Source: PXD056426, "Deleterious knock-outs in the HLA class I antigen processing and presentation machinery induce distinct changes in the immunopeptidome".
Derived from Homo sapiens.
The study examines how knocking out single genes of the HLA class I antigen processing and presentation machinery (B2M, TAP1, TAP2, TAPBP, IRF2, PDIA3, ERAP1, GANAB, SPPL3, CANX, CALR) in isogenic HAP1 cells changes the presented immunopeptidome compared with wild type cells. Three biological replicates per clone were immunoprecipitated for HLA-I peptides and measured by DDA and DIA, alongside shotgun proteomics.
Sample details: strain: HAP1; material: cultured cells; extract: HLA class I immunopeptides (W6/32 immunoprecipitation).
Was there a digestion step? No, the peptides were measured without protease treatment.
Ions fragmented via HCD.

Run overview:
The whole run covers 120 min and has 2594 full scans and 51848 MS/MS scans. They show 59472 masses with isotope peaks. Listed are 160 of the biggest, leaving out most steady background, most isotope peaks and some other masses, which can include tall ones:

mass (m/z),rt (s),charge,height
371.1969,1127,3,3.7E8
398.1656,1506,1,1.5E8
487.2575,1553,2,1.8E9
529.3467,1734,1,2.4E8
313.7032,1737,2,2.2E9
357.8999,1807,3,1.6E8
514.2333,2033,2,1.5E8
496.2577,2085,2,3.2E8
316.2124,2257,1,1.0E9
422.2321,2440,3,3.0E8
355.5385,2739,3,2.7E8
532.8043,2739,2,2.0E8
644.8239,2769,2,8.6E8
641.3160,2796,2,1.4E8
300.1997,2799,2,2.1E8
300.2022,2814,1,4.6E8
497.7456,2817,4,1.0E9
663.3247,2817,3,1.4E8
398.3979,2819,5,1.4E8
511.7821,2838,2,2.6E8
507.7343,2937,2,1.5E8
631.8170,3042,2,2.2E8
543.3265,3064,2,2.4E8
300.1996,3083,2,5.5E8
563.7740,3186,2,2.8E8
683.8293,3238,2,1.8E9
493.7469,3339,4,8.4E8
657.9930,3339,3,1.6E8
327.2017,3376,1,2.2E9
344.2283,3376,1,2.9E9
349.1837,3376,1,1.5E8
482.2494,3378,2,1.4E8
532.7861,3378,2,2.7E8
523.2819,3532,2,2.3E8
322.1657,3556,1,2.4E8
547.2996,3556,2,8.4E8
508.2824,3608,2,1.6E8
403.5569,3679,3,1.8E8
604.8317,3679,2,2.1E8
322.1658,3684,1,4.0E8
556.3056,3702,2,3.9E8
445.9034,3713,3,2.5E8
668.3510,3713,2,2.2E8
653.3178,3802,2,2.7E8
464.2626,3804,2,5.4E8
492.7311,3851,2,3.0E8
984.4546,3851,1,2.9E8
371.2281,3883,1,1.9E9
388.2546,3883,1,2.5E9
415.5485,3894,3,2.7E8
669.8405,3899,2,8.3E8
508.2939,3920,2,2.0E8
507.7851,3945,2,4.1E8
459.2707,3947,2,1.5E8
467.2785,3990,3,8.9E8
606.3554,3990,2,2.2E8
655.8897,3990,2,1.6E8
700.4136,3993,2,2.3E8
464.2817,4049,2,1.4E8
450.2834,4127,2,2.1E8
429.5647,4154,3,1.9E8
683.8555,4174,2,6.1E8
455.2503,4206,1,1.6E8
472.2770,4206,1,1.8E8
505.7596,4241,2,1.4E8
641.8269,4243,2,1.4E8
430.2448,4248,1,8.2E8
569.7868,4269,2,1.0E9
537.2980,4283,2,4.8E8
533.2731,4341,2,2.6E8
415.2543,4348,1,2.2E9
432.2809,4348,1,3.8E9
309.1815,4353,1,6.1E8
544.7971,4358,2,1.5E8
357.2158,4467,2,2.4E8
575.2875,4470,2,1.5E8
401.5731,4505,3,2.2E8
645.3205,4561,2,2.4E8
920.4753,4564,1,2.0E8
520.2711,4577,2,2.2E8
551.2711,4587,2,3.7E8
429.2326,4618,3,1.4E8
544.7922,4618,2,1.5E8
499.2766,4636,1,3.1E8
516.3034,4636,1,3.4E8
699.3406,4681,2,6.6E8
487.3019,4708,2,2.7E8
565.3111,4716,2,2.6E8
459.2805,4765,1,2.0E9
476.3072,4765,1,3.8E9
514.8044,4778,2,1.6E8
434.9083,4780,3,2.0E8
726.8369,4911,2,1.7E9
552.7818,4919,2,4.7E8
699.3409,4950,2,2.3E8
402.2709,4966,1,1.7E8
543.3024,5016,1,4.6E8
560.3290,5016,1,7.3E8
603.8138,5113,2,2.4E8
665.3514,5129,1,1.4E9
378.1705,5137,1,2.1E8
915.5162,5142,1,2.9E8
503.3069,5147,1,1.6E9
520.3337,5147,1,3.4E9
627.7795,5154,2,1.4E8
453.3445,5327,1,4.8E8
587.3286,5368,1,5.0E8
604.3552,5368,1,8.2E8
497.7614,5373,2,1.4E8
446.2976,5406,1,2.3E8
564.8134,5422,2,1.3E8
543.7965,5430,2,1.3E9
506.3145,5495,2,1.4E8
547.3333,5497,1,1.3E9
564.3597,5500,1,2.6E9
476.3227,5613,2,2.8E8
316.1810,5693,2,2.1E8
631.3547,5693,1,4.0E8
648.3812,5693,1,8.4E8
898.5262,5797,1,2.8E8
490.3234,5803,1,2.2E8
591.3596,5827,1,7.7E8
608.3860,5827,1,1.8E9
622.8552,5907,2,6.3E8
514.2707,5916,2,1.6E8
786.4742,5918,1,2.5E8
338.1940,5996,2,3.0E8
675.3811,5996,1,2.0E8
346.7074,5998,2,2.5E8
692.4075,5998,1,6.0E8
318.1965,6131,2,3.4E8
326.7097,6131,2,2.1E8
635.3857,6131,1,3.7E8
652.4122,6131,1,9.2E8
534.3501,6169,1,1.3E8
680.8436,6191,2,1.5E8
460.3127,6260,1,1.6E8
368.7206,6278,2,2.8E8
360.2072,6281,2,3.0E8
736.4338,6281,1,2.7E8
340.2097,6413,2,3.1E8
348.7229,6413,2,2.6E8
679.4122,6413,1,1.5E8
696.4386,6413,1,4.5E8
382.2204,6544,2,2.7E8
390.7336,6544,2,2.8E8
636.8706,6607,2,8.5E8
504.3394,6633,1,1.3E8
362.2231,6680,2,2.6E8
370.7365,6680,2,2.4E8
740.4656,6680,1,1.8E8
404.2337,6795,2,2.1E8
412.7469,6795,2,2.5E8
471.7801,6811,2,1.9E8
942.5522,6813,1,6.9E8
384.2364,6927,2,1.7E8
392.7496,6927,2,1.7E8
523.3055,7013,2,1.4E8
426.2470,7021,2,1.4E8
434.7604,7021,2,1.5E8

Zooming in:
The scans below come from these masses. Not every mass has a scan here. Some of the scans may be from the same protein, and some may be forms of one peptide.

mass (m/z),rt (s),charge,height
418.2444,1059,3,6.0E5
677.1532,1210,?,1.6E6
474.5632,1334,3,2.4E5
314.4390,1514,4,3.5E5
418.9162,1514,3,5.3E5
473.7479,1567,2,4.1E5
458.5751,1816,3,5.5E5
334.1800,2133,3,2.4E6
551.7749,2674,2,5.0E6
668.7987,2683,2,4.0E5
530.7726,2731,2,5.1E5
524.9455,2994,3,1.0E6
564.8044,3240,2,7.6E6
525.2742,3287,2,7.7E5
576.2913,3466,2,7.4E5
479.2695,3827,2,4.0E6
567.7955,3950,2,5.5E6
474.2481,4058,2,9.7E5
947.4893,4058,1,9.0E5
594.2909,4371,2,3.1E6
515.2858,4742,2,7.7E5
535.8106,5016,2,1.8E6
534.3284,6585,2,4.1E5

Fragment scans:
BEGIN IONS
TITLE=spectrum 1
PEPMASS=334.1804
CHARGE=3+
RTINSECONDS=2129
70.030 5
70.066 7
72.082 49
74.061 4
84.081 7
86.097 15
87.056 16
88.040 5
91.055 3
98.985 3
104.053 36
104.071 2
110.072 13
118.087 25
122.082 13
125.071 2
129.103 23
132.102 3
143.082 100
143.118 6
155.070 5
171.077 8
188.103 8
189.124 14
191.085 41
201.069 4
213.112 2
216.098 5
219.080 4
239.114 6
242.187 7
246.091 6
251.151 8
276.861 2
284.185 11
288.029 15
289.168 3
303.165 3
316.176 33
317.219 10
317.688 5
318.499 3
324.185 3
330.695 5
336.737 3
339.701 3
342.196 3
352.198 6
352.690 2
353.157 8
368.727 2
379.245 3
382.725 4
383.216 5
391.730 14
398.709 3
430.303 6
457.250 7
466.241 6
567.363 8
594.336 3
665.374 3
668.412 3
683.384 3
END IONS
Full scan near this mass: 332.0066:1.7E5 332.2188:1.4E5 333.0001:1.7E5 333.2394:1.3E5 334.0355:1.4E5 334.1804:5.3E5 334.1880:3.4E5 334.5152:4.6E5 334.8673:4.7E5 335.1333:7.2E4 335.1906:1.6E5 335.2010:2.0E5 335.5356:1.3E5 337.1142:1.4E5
Interpretation: SMNTHLKAV, very high
Labelled peaks:
  72.082 imm(V)
  191.085 a2
  104.053 imm(M)
  118.087 y1
  87.056 imm(N)
  86.097 imm(L/I)
  189.124 y2
  391.730 y7++
  110.072 imm(H)
  284.185 y5++
  317.219 y3
  188.103 int. NT-CO
  353.157 int. NTH
  251.151 int. HL
  567.363 y5
  242.187 int. LK
  84.081 imm(K-NH3)
  457.250 y8++
  466.241 int. NTHL
  352.198 int. THL
  239.114 int. TH
  246.091 int. MN
  430.303 y4
  383.216 y7-NH3++
  216.098 int. NT
  219.080 b2
  74.061 imm(T)
  201.069 b2-H2O
  382.725 y7-H2O++
  379.245 int. HLK
  668.412 y6

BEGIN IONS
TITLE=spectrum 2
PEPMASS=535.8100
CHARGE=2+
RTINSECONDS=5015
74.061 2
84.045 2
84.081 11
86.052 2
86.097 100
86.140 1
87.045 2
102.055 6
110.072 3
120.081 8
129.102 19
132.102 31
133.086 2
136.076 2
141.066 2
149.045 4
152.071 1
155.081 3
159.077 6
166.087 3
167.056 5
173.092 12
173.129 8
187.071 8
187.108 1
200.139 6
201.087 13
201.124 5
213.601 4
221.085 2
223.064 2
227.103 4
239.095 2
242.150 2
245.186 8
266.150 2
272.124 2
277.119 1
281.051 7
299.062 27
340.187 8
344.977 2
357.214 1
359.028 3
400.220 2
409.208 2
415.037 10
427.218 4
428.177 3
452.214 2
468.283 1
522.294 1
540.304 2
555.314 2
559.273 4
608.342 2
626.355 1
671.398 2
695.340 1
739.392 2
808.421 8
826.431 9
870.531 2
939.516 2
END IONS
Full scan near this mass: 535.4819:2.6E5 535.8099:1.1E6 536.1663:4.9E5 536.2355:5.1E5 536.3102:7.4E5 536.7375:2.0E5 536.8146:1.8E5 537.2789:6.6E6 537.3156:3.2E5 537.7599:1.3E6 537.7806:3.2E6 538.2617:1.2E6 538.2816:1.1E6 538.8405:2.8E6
Interpretation: AEAKPELSLL, very high
Labelled peaks:
  86.097 imm(L/I)
  132.102 y1
  201.087 b2
  173.092 a2
  84.081 imm(K-NH3)
  826.431 b8
  173.129 int. LS-CO
  808.421 b8-H2O
  245.186 y2
  340.187 int. PEL
  200.139 int. AK
  102.055 imm(E)
  201.124 int. LS
  227.103 int. PE
  427.218 int. PELS
  84.045 imm(E-H2O)
  739.392 b7
  540.304 int. PELSL
  272.124 b3
  939.516 b9
  671.398 y6
  870.531 y8
  400.220 b4
  468.283 int. KPEL

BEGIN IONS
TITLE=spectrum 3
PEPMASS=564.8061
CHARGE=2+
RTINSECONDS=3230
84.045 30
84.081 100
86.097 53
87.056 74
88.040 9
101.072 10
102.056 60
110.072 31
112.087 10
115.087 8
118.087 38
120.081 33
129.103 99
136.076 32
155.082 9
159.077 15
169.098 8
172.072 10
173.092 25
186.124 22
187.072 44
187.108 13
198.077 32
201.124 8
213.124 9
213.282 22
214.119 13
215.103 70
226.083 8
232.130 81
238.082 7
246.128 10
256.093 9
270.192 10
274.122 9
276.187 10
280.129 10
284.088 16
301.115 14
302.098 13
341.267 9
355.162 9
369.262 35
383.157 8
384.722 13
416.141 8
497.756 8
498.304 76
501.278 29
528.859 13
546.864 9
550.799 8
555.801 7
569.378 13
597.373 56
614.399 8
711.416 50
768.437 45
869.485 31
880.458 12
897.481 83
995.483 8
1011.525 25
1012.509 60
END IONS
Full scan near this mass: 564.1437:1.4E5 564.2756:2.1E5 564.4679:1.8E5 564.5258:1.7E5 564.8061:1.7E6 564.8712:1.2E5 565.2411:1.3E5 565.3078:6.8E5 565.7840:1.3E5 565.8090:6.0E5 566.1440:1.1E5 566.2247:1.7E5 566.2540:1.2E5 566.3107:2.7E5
Interpretation: RLVEVNGENV, very high
Labelled peaks:
  897.481 b8
  232.130 y2
  498.304 b4
  87.056 imm(N)
  215.103 y2-NH3
  102.056 imm(E)
  597.373 b5
  86.097 imm(L/I)
  711.416 b6
  768.437 b7
  118.087 y1
  369.262 b3
  869.485 a8
  84.045 imm(E-H2O)
  1011.525 b9
  301.115 int. NGE
  569.378 a5
  384.722 b7++
  214.119 y2-H2O
  880.458 b8-NH3
  270.192 b2
  112.087 imm(R-NH3)
  341.267 a3
  497.756 b9-NH3++
  555.801 precursor-H2O++

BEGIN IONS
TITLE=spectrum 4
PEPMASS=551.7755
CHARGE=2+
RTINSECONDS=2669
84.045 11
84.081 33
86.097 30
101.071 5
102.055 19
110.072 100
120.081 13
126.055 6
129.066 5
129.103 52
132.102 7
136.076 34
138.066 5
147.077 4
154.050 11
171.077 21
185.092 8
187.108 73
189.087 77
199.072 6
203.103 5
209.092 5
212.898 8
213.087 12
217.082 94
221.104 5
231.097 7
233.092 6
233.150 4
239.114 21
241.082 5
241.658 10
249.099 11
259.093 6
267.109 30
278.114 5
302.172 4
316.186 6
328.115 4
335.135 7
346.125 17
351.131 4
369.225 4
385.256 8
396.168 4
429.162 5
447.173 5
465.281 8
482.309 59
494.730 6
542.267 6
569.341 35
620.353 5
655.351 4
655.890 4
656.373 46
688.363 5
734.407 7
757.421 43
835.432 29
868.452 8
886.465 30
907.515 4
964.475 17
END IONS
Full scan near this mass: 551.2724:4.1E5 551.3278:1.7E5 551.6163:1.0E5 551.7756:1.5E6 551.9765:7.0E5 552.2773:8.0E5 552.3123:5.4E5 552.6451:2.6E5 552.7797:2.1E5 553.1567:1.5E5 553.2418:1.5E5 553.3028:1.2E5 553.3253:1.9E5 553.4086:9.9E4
Interpretation: SEETSSPPRL, very high
Labelled peaks:
  217.082 b2
  189.087 a2
  482.309 y4
  656.373 y6
  757.421 y7
  569.341 y5
  86.097 imm(L/I)
  886.465 y8
  102.055 imm(E)
  346.125 b3
  213.087 int. ET-H2O
  84.045 imm(E-H2O)
  465.281 y4-NH3
  185.092 int. SP
  868.452 y8-H2O
  385.256 y3
  132.102 y1
  231.097 int. ET
  259.093 int. EE
  199.072 b2-H2O
  241.082 int. EE-H2O
  203.103 int. ET-CO
  447.173 b4
  429.162 b4-H2O
  328.115 b3-H2O

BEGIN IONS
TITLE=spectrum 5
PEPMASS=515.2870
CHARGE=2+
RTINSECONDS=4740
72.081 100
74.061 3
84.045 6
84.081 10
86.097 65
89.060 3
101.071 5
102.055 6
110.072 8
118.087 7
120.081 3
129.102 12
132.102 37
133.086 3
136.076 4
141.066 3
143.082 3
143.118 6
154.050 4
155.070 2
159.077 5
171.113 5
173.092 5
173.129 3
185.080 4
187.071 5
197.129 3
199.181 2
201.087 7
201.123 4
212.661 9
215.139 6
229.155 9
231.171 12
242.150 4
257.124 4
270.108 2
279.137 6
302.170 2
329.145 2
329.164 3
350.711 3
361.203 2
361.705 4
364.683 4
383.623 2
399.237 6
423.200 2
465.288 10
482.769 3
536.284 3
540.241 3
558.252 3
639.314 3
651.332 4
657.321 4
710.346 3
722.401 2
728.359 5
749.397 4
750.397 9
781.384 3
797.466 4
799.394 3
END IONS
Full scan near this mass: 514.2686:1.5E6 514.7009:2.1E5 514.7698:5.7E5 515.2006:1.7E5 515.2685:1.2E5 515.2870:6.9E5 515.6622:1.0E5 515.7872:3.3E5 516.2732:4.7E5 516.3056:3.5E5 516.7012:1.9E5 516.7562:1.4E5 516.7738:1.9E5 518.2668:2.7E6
Interpretation: AEQQTVAAVL, high
Labelled peaks:
  72.081 imm(V)
  86.097 imm(L/I)
  132.102 y1
  231.171 y2
  201.087 b2
  143.118 int. VA-CO
  102.055 imm(E)
  84.045 imm(E-H2O)
  171.113 int. VA
  101.071 imm(Q)
  173.092 a2
  728.359 b7
  242.150 int. VAA
  201.123 int. TV
  657.321 b6
  257.124 int. QQ
  710.346 b7-H2O
  639.314 b6-H2O
  781.384 b8-H2O
  143.082 int. AA
  540.241 b5-H2O
  173.129 int. TV-CO
  558.252 b5
  74.061 imm(T)
  799.394 b8
  329.145 b3

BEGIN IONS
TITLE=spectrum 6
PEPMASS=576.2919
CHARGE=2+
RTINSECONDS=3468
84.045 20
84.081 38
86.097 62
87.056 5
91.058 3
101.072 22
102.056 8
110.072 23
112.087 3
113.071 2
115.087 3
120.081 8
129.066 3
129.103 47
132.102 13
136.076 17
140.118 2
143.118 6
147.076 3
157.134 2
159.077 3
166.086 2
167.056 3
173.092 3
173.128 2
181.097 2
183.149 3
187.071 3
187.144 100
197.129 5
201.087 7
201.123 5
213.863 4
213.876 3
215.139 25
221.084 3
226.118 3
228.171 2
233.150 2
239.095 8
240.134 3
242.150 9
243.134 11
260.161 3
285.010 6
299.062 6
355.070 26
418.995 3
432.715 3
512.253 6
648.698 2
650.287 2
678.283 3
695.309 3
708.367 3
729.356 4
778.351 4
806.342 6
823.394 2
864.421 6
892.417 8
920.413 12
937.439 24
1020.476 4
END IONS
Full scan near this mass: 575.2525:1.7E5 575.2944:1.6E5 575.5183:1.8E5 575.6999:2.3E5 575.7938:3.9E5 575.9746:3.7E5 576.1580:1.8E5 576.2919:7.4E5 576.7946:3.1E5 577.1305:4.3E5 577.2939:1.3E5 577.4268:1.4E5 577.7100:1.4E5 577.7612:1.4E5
Interpretation: TLNDREYQL, very high
Labelled peaks:
  187.144 a2
  86.097 imm(L/I)
  215.139 b2
  937.439 y7
  101.072 imm(Q)
  84.045 imm(E-H2O)
  136.076 imm(Y)
  132.102 y1
  920.413 y7-NH3
  243.134 y2-NH3
  242.150 y2-H2O
  102.056 imm(E)
  892.417 b7
  864.421 a7
  87.056 imm(N)
  197.129 b2-H2O
  729.356 b6
  1020.476 b8
  112.087 imm(R-NH3)
  708.367 y5
  260.161 y2
  823.394 y6

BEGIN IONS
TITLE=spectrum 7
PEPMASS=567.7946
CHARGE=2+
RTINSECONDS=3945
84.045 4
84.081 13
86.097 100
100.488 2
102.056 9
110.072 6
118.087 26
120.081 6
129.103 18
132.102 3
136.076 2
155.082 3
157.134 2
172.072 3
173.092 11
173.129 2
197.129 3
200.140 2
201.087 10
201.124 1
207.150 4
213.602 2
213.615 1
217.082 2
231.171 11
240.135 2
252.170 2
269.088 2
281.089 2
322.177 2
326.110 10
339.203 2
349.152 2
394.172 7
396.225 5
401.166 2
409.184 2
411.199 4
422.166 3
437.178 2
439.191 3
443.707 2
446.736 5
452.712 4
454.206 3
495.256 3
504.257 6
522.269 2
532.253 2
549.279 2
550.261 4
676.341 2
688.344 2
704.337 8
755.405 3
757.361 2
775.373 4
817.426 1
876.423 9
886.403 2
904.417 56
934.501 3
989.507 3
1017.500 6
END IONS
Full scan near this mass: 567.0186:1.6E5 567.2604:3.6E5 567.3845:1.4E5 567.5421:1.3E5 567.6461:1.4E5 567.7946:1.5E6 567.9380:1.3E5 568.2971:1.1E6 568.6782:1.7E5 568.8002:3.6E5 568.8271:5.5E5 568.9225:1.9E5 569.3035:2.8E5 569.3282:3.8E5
Interpretation: AEFRPSSEIV, very high
Labelled peaks:
  86.097 imm(L/I)
  904.417 b8
  118.087 y1
  173.092 a2
  231.171 y2
  201.087 b2
  876.423 a8
  102.056 imm(E)
  1017.500 b9
  120.081 imm(F)
  504.257 b4
  775.373 b7
  452.712 b8++
  84.045 imm(E-H2O)
  934.501 y8
  989.507 a9
  443.707 b8-H2O++
  217.082 int. SE
  886.403 b8-H2O
  757.361 b7-H2O
  401.166 int. PSSE
  688.344 b6

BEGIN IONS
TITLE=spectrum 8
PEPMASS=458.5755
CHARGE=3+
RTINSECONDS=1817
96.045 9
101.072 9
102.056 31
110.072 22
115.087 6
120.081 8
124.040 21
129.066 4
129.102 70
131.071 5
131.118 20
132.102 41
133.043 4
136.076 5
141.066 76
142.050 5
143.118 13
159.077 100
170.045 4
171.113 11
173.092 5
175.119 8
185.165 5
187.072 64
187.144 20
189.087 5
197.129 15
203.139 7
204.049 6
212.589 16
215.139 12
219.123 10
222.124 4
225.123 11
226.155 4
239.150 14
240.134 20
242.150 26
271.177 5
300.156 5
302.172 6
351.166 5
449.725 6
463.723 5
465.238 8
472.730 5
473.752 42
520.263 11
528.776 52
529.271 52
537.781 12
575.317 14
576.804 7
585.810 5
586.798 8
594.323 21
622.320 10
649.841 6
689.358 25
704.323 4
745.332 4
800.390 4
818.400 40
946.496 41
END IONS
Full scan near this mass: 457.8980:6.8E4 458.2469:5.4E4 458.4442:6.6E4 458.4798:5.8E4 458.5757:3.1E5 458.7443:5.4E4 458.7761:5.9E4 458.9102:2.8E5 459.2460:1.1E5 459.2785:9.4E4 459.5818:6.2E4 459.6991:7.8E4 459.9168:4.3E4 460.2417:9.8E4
Interpretation: GEIQKENSREAL, very high
Labelled peaks:
  159.077 a2
  187.072 b2
  529.271 y9-NH3++
  528.776 y9-H2O++
  473.752 y8++
  946.496 y8
  132.102 y1
  818.400 y7
  102.056 imm(E)
  242.150 int. IQ
  689.358 y6
  594.323 y10++
  575.317 y5
  537.781 y9++
  101.072 imm(Q)
  465.238 y8-NH3++
  203.139 y2
  649.841 y11-H2O++
  585.810 y10-NH3++
  300.156 b3
  800.390 y7-H2O

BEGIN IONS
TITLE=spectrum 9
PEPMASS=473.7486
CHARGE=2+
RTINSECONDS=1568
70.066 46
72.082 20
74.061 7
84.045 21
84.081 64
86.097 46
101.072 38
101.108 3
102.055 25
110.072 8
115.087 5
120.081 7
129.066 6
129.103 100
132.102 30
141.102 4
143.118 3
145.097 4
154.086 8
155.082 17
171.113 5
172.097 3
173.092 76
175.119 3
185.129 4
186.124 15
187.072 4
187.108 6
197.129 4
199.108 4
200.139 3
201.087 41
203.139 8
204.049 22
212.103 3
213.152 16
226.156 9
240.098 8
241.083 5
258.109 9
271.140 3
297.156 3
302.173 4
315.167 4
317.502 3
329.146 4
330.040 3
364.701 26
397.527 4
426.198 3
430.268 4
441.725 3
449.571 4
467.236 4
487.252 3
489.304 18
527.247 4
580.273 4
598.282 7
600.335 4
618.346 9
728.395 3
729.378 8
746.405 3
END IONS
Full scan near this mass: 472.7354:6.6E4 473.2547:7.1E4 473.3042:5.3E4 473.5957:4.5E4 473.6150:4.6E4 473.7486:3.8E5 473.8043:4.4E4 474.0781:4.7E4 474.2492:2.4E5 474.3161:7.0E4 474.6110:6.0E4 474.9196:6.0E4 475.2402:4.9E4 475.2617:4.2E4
Interpretation: AEQEGKTAL, very high
Labelled peaks:
  173.092 a2
  84.081 imm(K-NH3)
  86.097 imm(L/I)
  201.087 b2
  101.072 imm(Q)
  132.102 y1
  364.701 y7-H2O++
  102.055 imm(E)
  84.045 imm(E-H2O)
  489.304 y5
  618.346 y6
  729.378 y7-NH3
  203.139 y2
  74.061 imm(T)
  600.335 y6-H2O
  329.146 b3
  185.129 y2-H2O
  315.167 int. EGK
  297.156 int. EGK-H2O
  101.108 imm(K)
  728.395 y7-H2O
  746.405 y7

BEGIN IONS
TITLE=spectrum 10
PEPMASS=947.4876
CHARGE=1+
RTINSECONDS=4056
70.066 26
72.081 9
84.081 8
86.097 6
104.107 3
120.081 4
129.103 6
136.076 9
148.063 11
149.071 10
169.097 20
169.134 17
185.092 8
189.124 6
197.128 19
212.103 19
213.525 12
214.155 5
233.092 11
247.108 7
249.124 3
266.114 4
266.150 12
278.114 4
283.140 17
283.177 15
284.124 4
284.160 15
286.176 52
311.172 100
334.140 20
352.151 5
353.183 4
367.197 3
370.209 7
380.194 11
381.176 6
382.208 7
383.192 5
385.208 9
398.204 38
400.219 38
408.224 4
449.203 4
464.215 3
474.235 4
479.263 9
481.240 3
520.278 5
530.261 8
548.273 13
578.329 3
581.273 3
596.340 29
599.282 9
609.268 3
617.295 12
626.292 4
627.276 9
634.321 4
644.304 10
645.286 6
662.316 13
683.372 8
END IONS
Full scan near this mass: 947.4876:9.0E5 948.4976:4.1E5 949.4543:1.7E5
Interpretation: YTSPVNPAV, very high
Labelled peaks:
  311.172 int. PVN
  286.176 y3
  400.219 y4
  398.204 int. SPVN
  596.340 y6
  70.066 imm(P)
  283.140 int. NPA
  284.160 int. SPV
  548.273 b5
  662.316 b6
  266.150 int. SPV-H2O
  644.304 b6-H2O
  385.208 int. TSPV
  136.076 imm(Y)
  479.263 int. PVNPA
  72.081 imm(V)
  683.372 y7
  530.261 b5-H2O
  382.208 y4-H2O
  189.124 y2
  645.286 b6-NH3
  352.151 b3
  383.192 y4-NH3
  520.278 a5
  449.203 b4
  634.321 a6
  408.224 int. PVNP

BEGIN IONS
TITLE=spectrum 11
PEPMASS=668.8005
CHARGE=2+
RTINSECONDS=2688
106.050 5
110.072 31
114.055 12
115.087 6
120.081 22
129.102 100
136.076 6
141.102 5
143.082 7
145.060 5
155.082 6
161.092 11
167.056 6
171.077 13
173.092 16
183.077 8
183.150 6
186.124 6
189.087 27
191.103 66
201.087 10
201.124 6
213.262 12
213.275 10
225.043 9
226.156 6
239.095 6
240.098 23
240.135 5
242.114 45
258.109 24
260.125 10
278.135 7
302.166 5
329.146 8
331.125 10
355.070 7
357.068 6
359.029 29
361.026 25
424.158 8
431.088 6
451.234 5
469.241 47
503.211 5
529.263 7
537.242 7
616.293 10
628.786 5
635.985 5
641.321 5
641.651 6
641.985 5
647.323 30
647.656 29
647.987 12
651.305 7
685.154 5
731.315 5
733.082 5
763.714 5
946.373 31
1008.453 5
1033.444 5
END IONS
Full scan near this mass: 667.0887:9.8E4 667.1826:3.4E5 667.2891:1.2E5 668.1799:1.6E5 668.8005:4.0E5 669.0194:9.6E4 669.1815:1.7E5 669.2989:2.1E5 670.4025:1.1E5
Interpretation: [+42.0106]-ASGADSKGDDLSTA, very high
Labelled peaks:
  191.103 y2
  946.373 b10
  258.109 b3
  240.098 b3-H2O
  173.092 a2
  114.055 b1
  260.125 y3-H2O
  331.125 int. SGAD
  201.087 b2
  183.077 b2-H2O
  329.146 b4
  278.135 y3
  1008.453 y10

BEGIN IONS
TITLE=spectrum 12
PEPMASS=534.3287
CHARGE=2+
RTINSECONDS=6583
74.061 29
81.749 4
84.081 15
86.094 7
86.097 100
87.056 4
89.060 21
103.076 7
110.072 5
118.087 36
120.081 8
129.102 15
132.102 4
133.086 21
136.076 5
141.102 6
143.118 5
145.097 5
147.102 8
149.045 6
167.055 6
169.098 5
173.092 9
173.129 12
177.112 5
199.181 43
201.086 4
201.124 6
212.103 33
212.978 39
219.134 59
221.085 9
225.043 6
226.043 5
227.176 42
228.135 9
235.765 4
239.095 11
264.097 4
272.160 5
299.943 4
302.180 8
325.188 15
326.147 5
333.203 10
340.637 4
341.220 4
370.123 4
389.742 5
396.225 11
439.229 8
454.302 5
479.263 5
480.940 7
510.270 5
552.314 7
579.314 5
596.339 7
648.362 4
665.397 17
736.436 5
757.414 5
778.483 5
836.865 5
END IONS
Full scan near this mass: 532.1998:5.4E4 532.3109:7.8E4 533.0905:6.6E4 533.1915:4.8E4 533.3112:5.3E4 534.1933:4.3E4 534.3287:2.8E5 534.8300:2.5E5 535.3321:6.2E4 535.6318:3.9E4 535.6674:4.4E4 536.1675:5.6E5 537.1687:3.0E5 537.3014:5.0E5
Interpretation: LLINPNIATV, very high
Labelled peaks:
  86.097 imm(L/I)
  219.134 y2
  199.181 a2
  227.176 b2
  118.087 y1
  212.103 int. NP
  74.061 imm(T)
  665.397 b6
  325.188 int. INP
  396.225 int. PNIA
  228.135 int. IN
  173.092 int. AT
  439.229 int. INPN
  596.339 y6-H2O
  201.124 y2-H2O
  778.483 b7
  454.302 b4
  272.160 y3-H2O
  145.097 int. AT-CO
  326.147 int. NPN
  341.220 int. LIN
  87.056 imm(N)

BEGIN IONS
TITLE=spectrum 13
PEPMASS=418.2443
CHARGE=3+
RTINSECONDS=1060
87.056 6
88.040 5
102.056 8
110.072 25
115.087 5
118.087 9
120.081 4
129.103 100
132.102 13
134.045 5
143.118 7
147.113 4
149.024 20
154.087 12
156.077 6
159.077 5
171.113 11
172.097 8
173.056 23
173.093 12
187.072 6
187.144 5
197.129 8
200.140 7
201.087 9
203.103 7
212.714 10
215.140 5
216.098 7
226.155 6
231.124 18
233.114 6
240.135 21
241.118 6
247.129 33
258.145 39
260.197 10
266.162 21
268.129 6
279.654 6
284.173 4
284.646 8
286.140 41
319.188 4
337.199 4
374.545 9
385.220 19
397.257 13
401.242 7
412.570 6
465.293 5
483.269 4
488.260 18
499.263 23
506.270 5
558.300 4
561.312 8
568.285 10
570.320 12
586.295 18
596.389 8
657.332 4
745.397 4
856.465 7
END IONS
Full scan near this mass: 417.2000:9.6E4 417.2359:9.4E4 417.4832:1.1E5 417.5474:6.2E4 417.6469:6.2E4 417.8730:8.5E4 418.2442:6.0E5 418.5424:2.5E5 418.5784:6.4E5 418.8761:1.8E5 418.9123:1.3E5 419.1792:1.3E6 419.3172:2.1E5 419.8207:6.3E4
Interpretation: RLDNSAAKHKL, very high
Labelled peaks:
  110.072 imm(H)
  499.263 b4
  385.220 b3
  488.260 b9-H2O++
  586.295 b5
  397.257 y3
  132.102 y1
  568.285 b5-H2O
  260.197 y2
  284.646 b5-H2O++
  596.389 y5
  561.312 b10++
  856.465 b8
  87.056 imm(N)
  412.570 precursor-NH3+++
  465.293 int. AKHK
  88.040 imm(D)
  657.332 b6
  337.199 int. AKH
  558.300 a5

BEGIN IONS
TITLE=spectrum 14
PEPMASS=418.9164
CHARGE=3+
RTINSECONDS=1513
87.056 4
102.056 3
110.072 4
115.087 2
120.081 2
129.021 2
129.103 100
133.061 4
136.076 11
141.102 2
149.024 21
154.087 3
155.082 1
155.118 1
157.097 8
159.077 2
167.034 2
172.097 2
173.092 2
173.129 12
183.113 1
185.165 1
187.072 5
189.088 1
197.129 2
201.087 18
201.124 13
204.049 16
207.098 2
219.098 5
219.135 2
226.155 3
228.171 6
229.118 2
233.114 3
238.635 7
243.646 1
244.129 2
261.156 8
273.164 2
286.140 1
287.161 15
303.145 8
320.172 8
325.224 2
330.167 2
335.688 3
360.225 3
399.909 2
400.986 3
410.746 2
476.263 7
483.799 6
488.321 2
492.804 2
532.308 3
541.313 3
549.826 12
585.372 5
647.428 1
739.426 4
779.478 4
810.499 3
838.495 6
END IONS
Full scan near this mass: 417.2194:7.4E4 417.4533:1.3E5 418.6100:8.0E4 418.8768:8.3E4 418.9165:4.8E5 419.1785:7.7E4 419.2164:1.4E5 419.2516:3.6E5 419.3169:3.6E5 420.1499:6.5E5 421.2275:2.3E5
Interpretation: GVYRPPPKVKN, very high
Labelled peaks:
  129.103 a2
  287.161 b5++
  549.826 y9++
  136.076 imm(Y)
  320.172 int. YR
  261.156 y2
  157.097 b2
  238.635 b4++
  476.263 b4
  228.171 int. KV
  585.372 y5
  133.061 y1
  779.478 y7
  87.056 imm(N)
  226.155 int. PK
  541.313 y9-NH3++
  335.688 b6++
  360.225 y3
  488.321 y4
  325.224 int. PKV
  244.129 y2-NH3
  399.909 y10+++
  647.428 int. PPPKVK

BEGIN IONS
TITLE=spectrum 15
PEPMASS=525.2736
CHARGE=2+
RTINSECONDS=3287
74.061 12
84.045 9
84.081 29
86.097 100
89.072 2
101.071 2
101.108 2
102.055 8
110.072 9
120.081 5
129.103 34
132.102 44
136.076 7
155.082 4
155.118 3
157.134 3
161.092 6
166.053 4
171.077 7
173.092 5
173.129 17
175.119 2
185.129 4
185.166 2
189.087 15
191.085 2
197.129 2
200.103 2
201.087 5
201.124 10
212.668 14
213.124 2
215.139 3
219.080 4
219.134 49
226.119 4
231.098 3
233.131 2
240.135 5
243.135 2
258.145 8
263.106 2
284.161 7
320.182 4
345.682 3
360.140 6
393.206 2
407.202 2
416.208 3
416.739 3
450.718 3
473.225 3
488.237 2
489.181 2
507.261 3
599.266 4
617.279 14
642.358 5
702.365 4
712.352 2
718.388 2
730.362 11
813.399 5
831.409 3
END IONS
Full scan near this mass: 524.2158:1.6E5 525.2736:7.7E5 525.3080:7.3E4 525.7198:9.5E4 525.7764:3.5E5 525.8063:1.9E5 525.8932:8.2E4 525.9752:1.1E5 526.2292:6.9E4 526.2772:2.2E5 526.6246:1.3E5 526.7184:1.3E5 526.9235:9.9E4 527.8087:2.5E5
Interpretation: KETEEITSL, very high
Labelled peaks:
  86.097 imm(L/I)
  219.134 y2
  132.102 y1
  84.081 imm(K-NH3)
  189.087 int. TS
  617.279 b5
  74.061 imm(T)
  730.362 b6
  201.124 y2-H2O
  84.045 imm(E-H2O)
  102.055 imm(E)
  258.145 b2
  171.077 int. TS-H2O
  360.140 int. ETE
  161.092 int. TS-CO
  813.399 b7-H2O
  240.135 b2-H2O
  702.365 a6
  599.266 b5-H2O
  320.182 y3
  473.225 int. TEEI
  416.208 b7++
  831.409 b7
  215.139 int. IT
  231.098 int. ET
  450.718 b8-H2O++
  197.129 int. IT-H2O
  489.181 int. ETEE
  488.237 b4
  712.352 b6-H2O
  407.202 b7-H2O++
  101.108 a1
  243.135 int. EI

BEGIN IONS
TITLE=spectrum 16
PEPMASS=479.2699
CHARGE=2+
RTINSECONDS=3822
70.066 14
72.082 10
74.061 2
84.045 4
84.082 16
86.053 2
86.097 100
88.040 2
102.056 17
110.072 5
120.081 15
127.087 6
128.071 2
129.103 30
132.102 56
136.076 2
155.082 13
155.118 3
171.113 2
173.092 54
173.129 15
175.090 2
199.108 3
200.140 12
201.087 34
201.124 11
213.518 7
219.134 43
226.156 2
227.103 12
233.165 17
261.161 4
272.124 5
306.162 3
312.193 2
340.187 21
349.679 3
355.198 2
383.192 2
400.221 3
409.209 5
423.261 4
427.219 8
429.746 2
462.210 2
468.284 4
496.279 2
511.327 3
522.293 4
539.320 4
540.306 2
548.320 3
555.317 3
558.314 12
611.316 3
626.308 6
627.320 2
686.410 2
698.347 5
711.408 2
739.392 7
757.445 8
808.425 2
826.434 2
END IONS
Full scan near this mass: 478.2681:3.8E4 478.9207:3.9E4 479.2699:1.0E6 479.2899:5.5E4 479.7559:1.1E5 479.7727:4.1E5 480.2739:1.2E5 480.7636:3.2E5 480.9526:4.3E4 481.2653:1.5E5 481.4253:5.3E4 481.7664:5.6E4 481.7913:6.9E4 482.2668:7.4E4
Against scan 2, this peptide measures about 113.08 Da lighter. The peaks in common include scan 2's b2, b3, b4, b7, b8 and y1. Moved by the same mass: that scan's y6 to 558.314 (y5 here), y8 to 757.445 (y7 here).
Interpretation: AEAKPELSL, very high
Labelled peaks:
  86.097 imm(L/I)
  132.102 y1
  173.092 a2
  219.134 y2
  201.087 b2
  340.187 int. PEL
  102.056 imm(E)
  84.082 imm(K-NH3)
  70.066 imm(P)
  227.103 int. PE
  200.140 int. AK
  558.314 y5
  201.124 y2-H2O
  427.219 int. PELS
  757.445 y7
  739.392 b7
  272.124 b3
  468.284 int. KPEL
  84.045 imm(E-H2O)
  199.108 int. PE-CO
  400.221 b4
  540.306 y5-H2O
  226.156 int. KP
  826.434 b8
  686.410 y6
  383.192 b4-NH3
  355.198 int. KPE
  808.425 b8-H2O
  711.408 a7

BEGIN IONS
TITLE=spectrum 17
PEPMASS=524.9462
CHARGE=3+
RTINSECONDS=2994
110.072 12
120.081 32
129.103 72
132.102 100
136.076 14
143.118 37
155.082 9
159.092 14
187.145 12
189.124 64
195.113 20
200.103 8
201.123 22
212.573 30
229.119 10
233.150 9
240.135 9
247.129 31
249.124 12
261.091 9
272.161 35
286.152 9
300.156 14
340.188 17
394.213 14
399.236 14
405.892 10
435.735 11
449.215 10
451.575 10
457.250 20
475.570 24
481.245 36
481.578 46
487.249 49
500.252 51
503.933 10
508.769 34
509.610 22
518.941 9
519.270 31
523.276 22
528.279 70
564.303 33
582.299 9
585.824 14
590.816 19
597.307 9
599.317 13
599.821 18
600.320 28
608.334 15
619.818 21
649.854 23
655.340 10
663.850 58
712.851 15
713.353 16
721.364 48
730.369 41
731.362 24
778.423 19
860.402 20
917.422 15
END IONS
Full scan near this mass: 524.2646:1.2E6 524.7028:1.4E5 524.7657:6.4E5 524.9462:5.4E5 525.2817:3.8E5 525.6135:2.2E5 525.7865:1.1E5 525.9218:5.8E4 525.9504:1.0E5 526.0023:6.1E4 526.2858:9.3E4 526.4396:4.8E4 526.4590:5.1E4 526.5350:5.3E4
Interpretation: REIEWREKAQDL, very high
Labelled peaks:
  132.102 y1
  528.279 b4
  663.850 b10++
  500.252 b7++
  721.364 b11++
  564.303 b8++
  247.129 y2
  519.270 precursor-NH3+++
  523.276 y8++
  590.816 b9-H2O++
  599.821 b9++
  713.353 b11-NH3++ M+1
  712.851 b11-NH3++
  159.092 imm(W)
  399.236 b3
  435.735 b6++
  655.340 b10-NH3++
  229.119 y2-H2O
  286.152 b2
  518.941 precursor-H2O+++

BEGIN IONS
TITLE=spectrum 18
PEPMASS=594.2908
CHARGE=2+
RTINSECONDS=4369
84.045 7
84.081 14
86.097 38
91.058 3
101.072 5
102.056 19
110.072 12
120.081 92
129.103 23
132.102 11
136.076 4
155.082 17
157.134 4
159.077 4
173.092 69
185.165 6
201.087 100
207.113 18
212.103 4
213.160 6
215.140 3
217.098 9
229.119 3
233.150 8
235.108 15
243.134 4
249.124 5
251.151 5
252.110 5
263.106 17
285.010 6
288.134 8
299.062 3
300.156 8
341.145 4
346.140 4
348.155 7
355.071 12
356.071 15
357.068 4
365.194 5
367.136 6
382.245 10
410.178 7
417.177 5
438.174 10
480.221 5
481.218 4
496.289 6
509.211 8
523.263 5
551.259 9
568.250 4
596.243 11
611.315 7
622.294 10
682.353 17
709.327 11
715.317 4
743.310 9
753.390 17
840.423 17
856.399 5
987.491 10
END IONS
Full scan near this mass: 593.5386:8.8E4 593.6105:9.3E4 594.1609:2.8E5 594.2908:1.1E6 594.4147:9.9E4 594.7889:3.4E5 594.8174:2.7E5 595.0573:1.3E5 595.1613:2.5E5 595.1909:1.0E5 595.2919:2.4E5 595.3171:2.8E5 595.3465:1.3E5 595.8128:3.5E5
Interpretation: AEFSAADNHIL, very high
Labelled peaks:
  201.087 b2
  120.081 imm(F)
  173.092 a2
  86.097 imm(L/I)
  102.056 imm(E)
  207.113 int. FS-CO
  753.390 y7
  840.423 y8
  682.353 y6
  235.108 int. FS
  110.072 imm(H)
  132.102 y1
  382.245 y3
  438.174 int. ADNH
  987.491 y9
  217.098 int. FS-H2O
  348.155 b3
  611.315 y5
  84.045 imm(E-H2O)
  496.289 y4
  367.136 int. DNH
  252.110 int. NH
  251.151 int. HI
  480.221 int. DNHI
  365.194 int. NHI
  417.177 b4-H2O
  159.077 int. SA

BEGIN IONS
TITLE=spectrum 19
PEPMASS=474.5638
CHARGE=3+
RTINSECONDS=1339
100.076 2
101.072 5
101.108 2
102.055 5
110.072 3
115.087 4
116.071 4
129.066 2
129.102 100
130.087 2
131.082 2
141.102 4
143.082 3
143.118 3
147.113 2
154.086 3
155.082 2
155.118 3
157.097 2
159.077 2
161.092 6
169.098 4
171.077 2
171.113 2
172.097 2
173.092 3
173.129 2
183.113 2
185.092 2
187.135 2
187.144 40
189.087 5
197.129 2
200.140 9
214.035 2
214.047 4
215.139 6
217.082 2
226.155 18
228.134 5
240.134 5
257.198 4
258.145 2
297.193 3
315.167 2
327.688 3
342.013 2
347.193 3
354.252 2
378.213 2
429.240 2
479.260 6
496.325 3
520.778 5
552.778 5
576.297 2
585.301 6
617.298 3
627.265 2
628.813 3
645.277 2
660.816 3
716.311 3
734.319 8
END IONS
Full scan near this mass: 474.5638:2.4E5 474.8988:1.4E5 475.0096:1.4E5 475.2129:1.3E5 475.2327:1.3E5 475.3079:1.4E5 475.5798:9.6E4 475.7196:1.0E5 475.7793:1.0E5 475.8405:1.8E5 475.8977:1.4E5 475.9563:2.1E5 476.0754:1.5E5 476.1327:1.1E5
Interpretation: TSEM[+15.9949]TTTPERPR, high
Labelled peaks:
  585.301 y10-CH4SO++
  479.260 y8++
  161.092 a2
  520.778 y9-CH4SO++
  102.055 imm(E)
  552.778 y9++
  189.087 b2
  628.813 y11-CH4SO++
  617.298 y10++
  327.688 y5++
  660.816 y11++
  171.077 b2-H2O
  378.213 y6++

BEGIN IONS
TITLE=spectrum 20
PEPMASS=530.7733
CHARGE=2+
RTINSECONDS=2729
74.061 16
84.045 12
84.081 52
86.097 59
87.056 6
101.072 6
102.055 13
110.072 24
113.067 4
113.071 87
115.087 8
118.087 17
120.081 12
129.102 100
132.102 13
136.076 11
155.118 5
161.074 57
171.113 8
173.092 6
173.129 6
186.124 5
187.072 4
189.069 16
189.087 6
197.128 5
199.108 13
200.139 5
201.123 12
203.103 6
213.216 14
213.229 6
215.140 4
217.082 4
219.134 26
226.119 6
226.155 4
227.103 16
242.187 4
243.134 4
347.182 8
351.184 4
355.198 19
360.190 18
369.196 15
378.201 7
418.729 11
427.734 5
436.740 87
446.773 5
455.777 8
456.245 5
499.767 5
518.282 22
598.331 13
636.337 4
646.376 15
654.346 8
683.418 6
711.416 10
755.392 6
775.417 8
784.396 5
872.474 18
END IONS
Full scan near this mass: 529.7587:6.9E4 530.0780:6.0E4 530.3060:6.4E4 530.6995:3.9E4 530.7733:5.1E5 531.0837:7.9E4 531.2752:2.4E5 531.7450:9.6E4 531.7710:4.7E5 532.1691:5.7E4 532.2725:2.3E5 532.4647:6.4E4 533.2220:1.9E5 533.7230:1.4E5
Interpretation: GMPEKPTTTV, very high
Labelled peaks:
  436.740 y8++
  161.074 a2
  84.081 imm(K-NH3)
  219.134 y2
  518.282 y5
  355.198 int. PEK
  872.474 y8
  118.087 y1
  74.061 imm(T)
  189.069 b2
  646.376 y6
  102.055 imm(E)
  201.123 y2-H2O
  84.045 imm(E-H2O)
  775.417 y7
  654.346 int. PEKPTT
  427.734 y8-H2O++
  456.245 int. EKPT

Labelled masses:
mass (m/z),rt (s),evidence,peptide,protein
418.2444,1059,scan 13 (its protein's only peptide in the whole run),RLDNSAAKHKL,CRACD (rests on one peptide)
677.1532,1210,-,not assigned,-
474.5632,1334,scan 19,TSEM[+15.9949]TTTPERPR,CAD
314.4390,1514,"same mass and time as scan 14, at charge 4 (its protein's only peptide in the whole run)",GVYRPPPKVKN,FBL (rests on one peptide)
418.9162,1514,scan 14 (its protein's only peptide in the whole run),GVYRPPPKVKN,FBL (rests on one peptide)
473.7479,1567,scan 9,AEQEGKTAL,CEP250
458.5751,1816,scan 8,GEIQKENSREAL,NHERF1
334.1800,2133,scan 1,SMNTHLKAV,SNRPD1
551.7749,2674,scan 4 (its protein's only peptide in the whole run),SEETSSPPRL,ATRX (rests on one peptide)
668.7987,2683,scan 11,[+42.0106]-ASGADSKGDDLSTA,VCP
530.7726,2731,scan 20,GMPEKPTTTV,MSH2
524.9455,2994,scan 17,REIEWREKAQDL,CEP250
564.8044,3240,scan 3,RLVEVNGENV,NHERF1
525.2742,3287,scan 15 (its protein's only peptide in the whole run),KETEEITSL,MESD (rests on one peptide)
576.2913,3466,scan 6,TLNDREYQL,CAD
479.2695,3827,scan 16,AEAKPELSL,IAH1
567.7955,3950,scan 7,AEFRPSSEIV,PLEKHG3
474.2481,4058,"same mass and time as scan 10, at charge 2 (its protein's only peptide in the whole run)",YTSPVNPAV,TMEM258 (rests on one peptide)
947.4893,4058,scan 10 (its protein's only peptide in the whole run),YTSPVNPAV,TMEM258 (rests on one peptide)
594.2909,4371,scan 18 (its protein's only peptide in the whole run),AEFSAADNHIL,TFDP1 (rests on one peptide)
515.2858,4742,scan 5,AEQQTVAAVL,CAD
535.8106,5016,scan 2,AEAKPELSLL,IAH1
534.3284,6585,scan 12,LLINPNIATV,CAD

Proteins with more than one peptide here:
- Scans 2 and 16: 2 peptides of Isoamyl acetate-hydrolyzing esterase 1 homolog (IAH1, Q2TAA2). These scans cover residues 234-243 of its 248 residues.
- Scans 3 and 8: 2 peptides of Na(+)/H(+) exchange regulatory cofactor NHE-RF1 (NHERF1, O14745). These scans cover residues 58-67 and 262-273 of its 358 residues.
- Scans 5, 6, 12 and 19: 4 peptides of Multifunctional protein CAD (CAD, P27708). These scans cover residues 431-440, 639-647, 1591-1600 and 1827-1838 of its 2225 residues.
- Scans 9 and 17: 2 peptides of Centrosome-associated protein CEP250 (CEP250, Q9BV73). These scans cover residues 836-844 and 2165-2176 of its 2442 residues.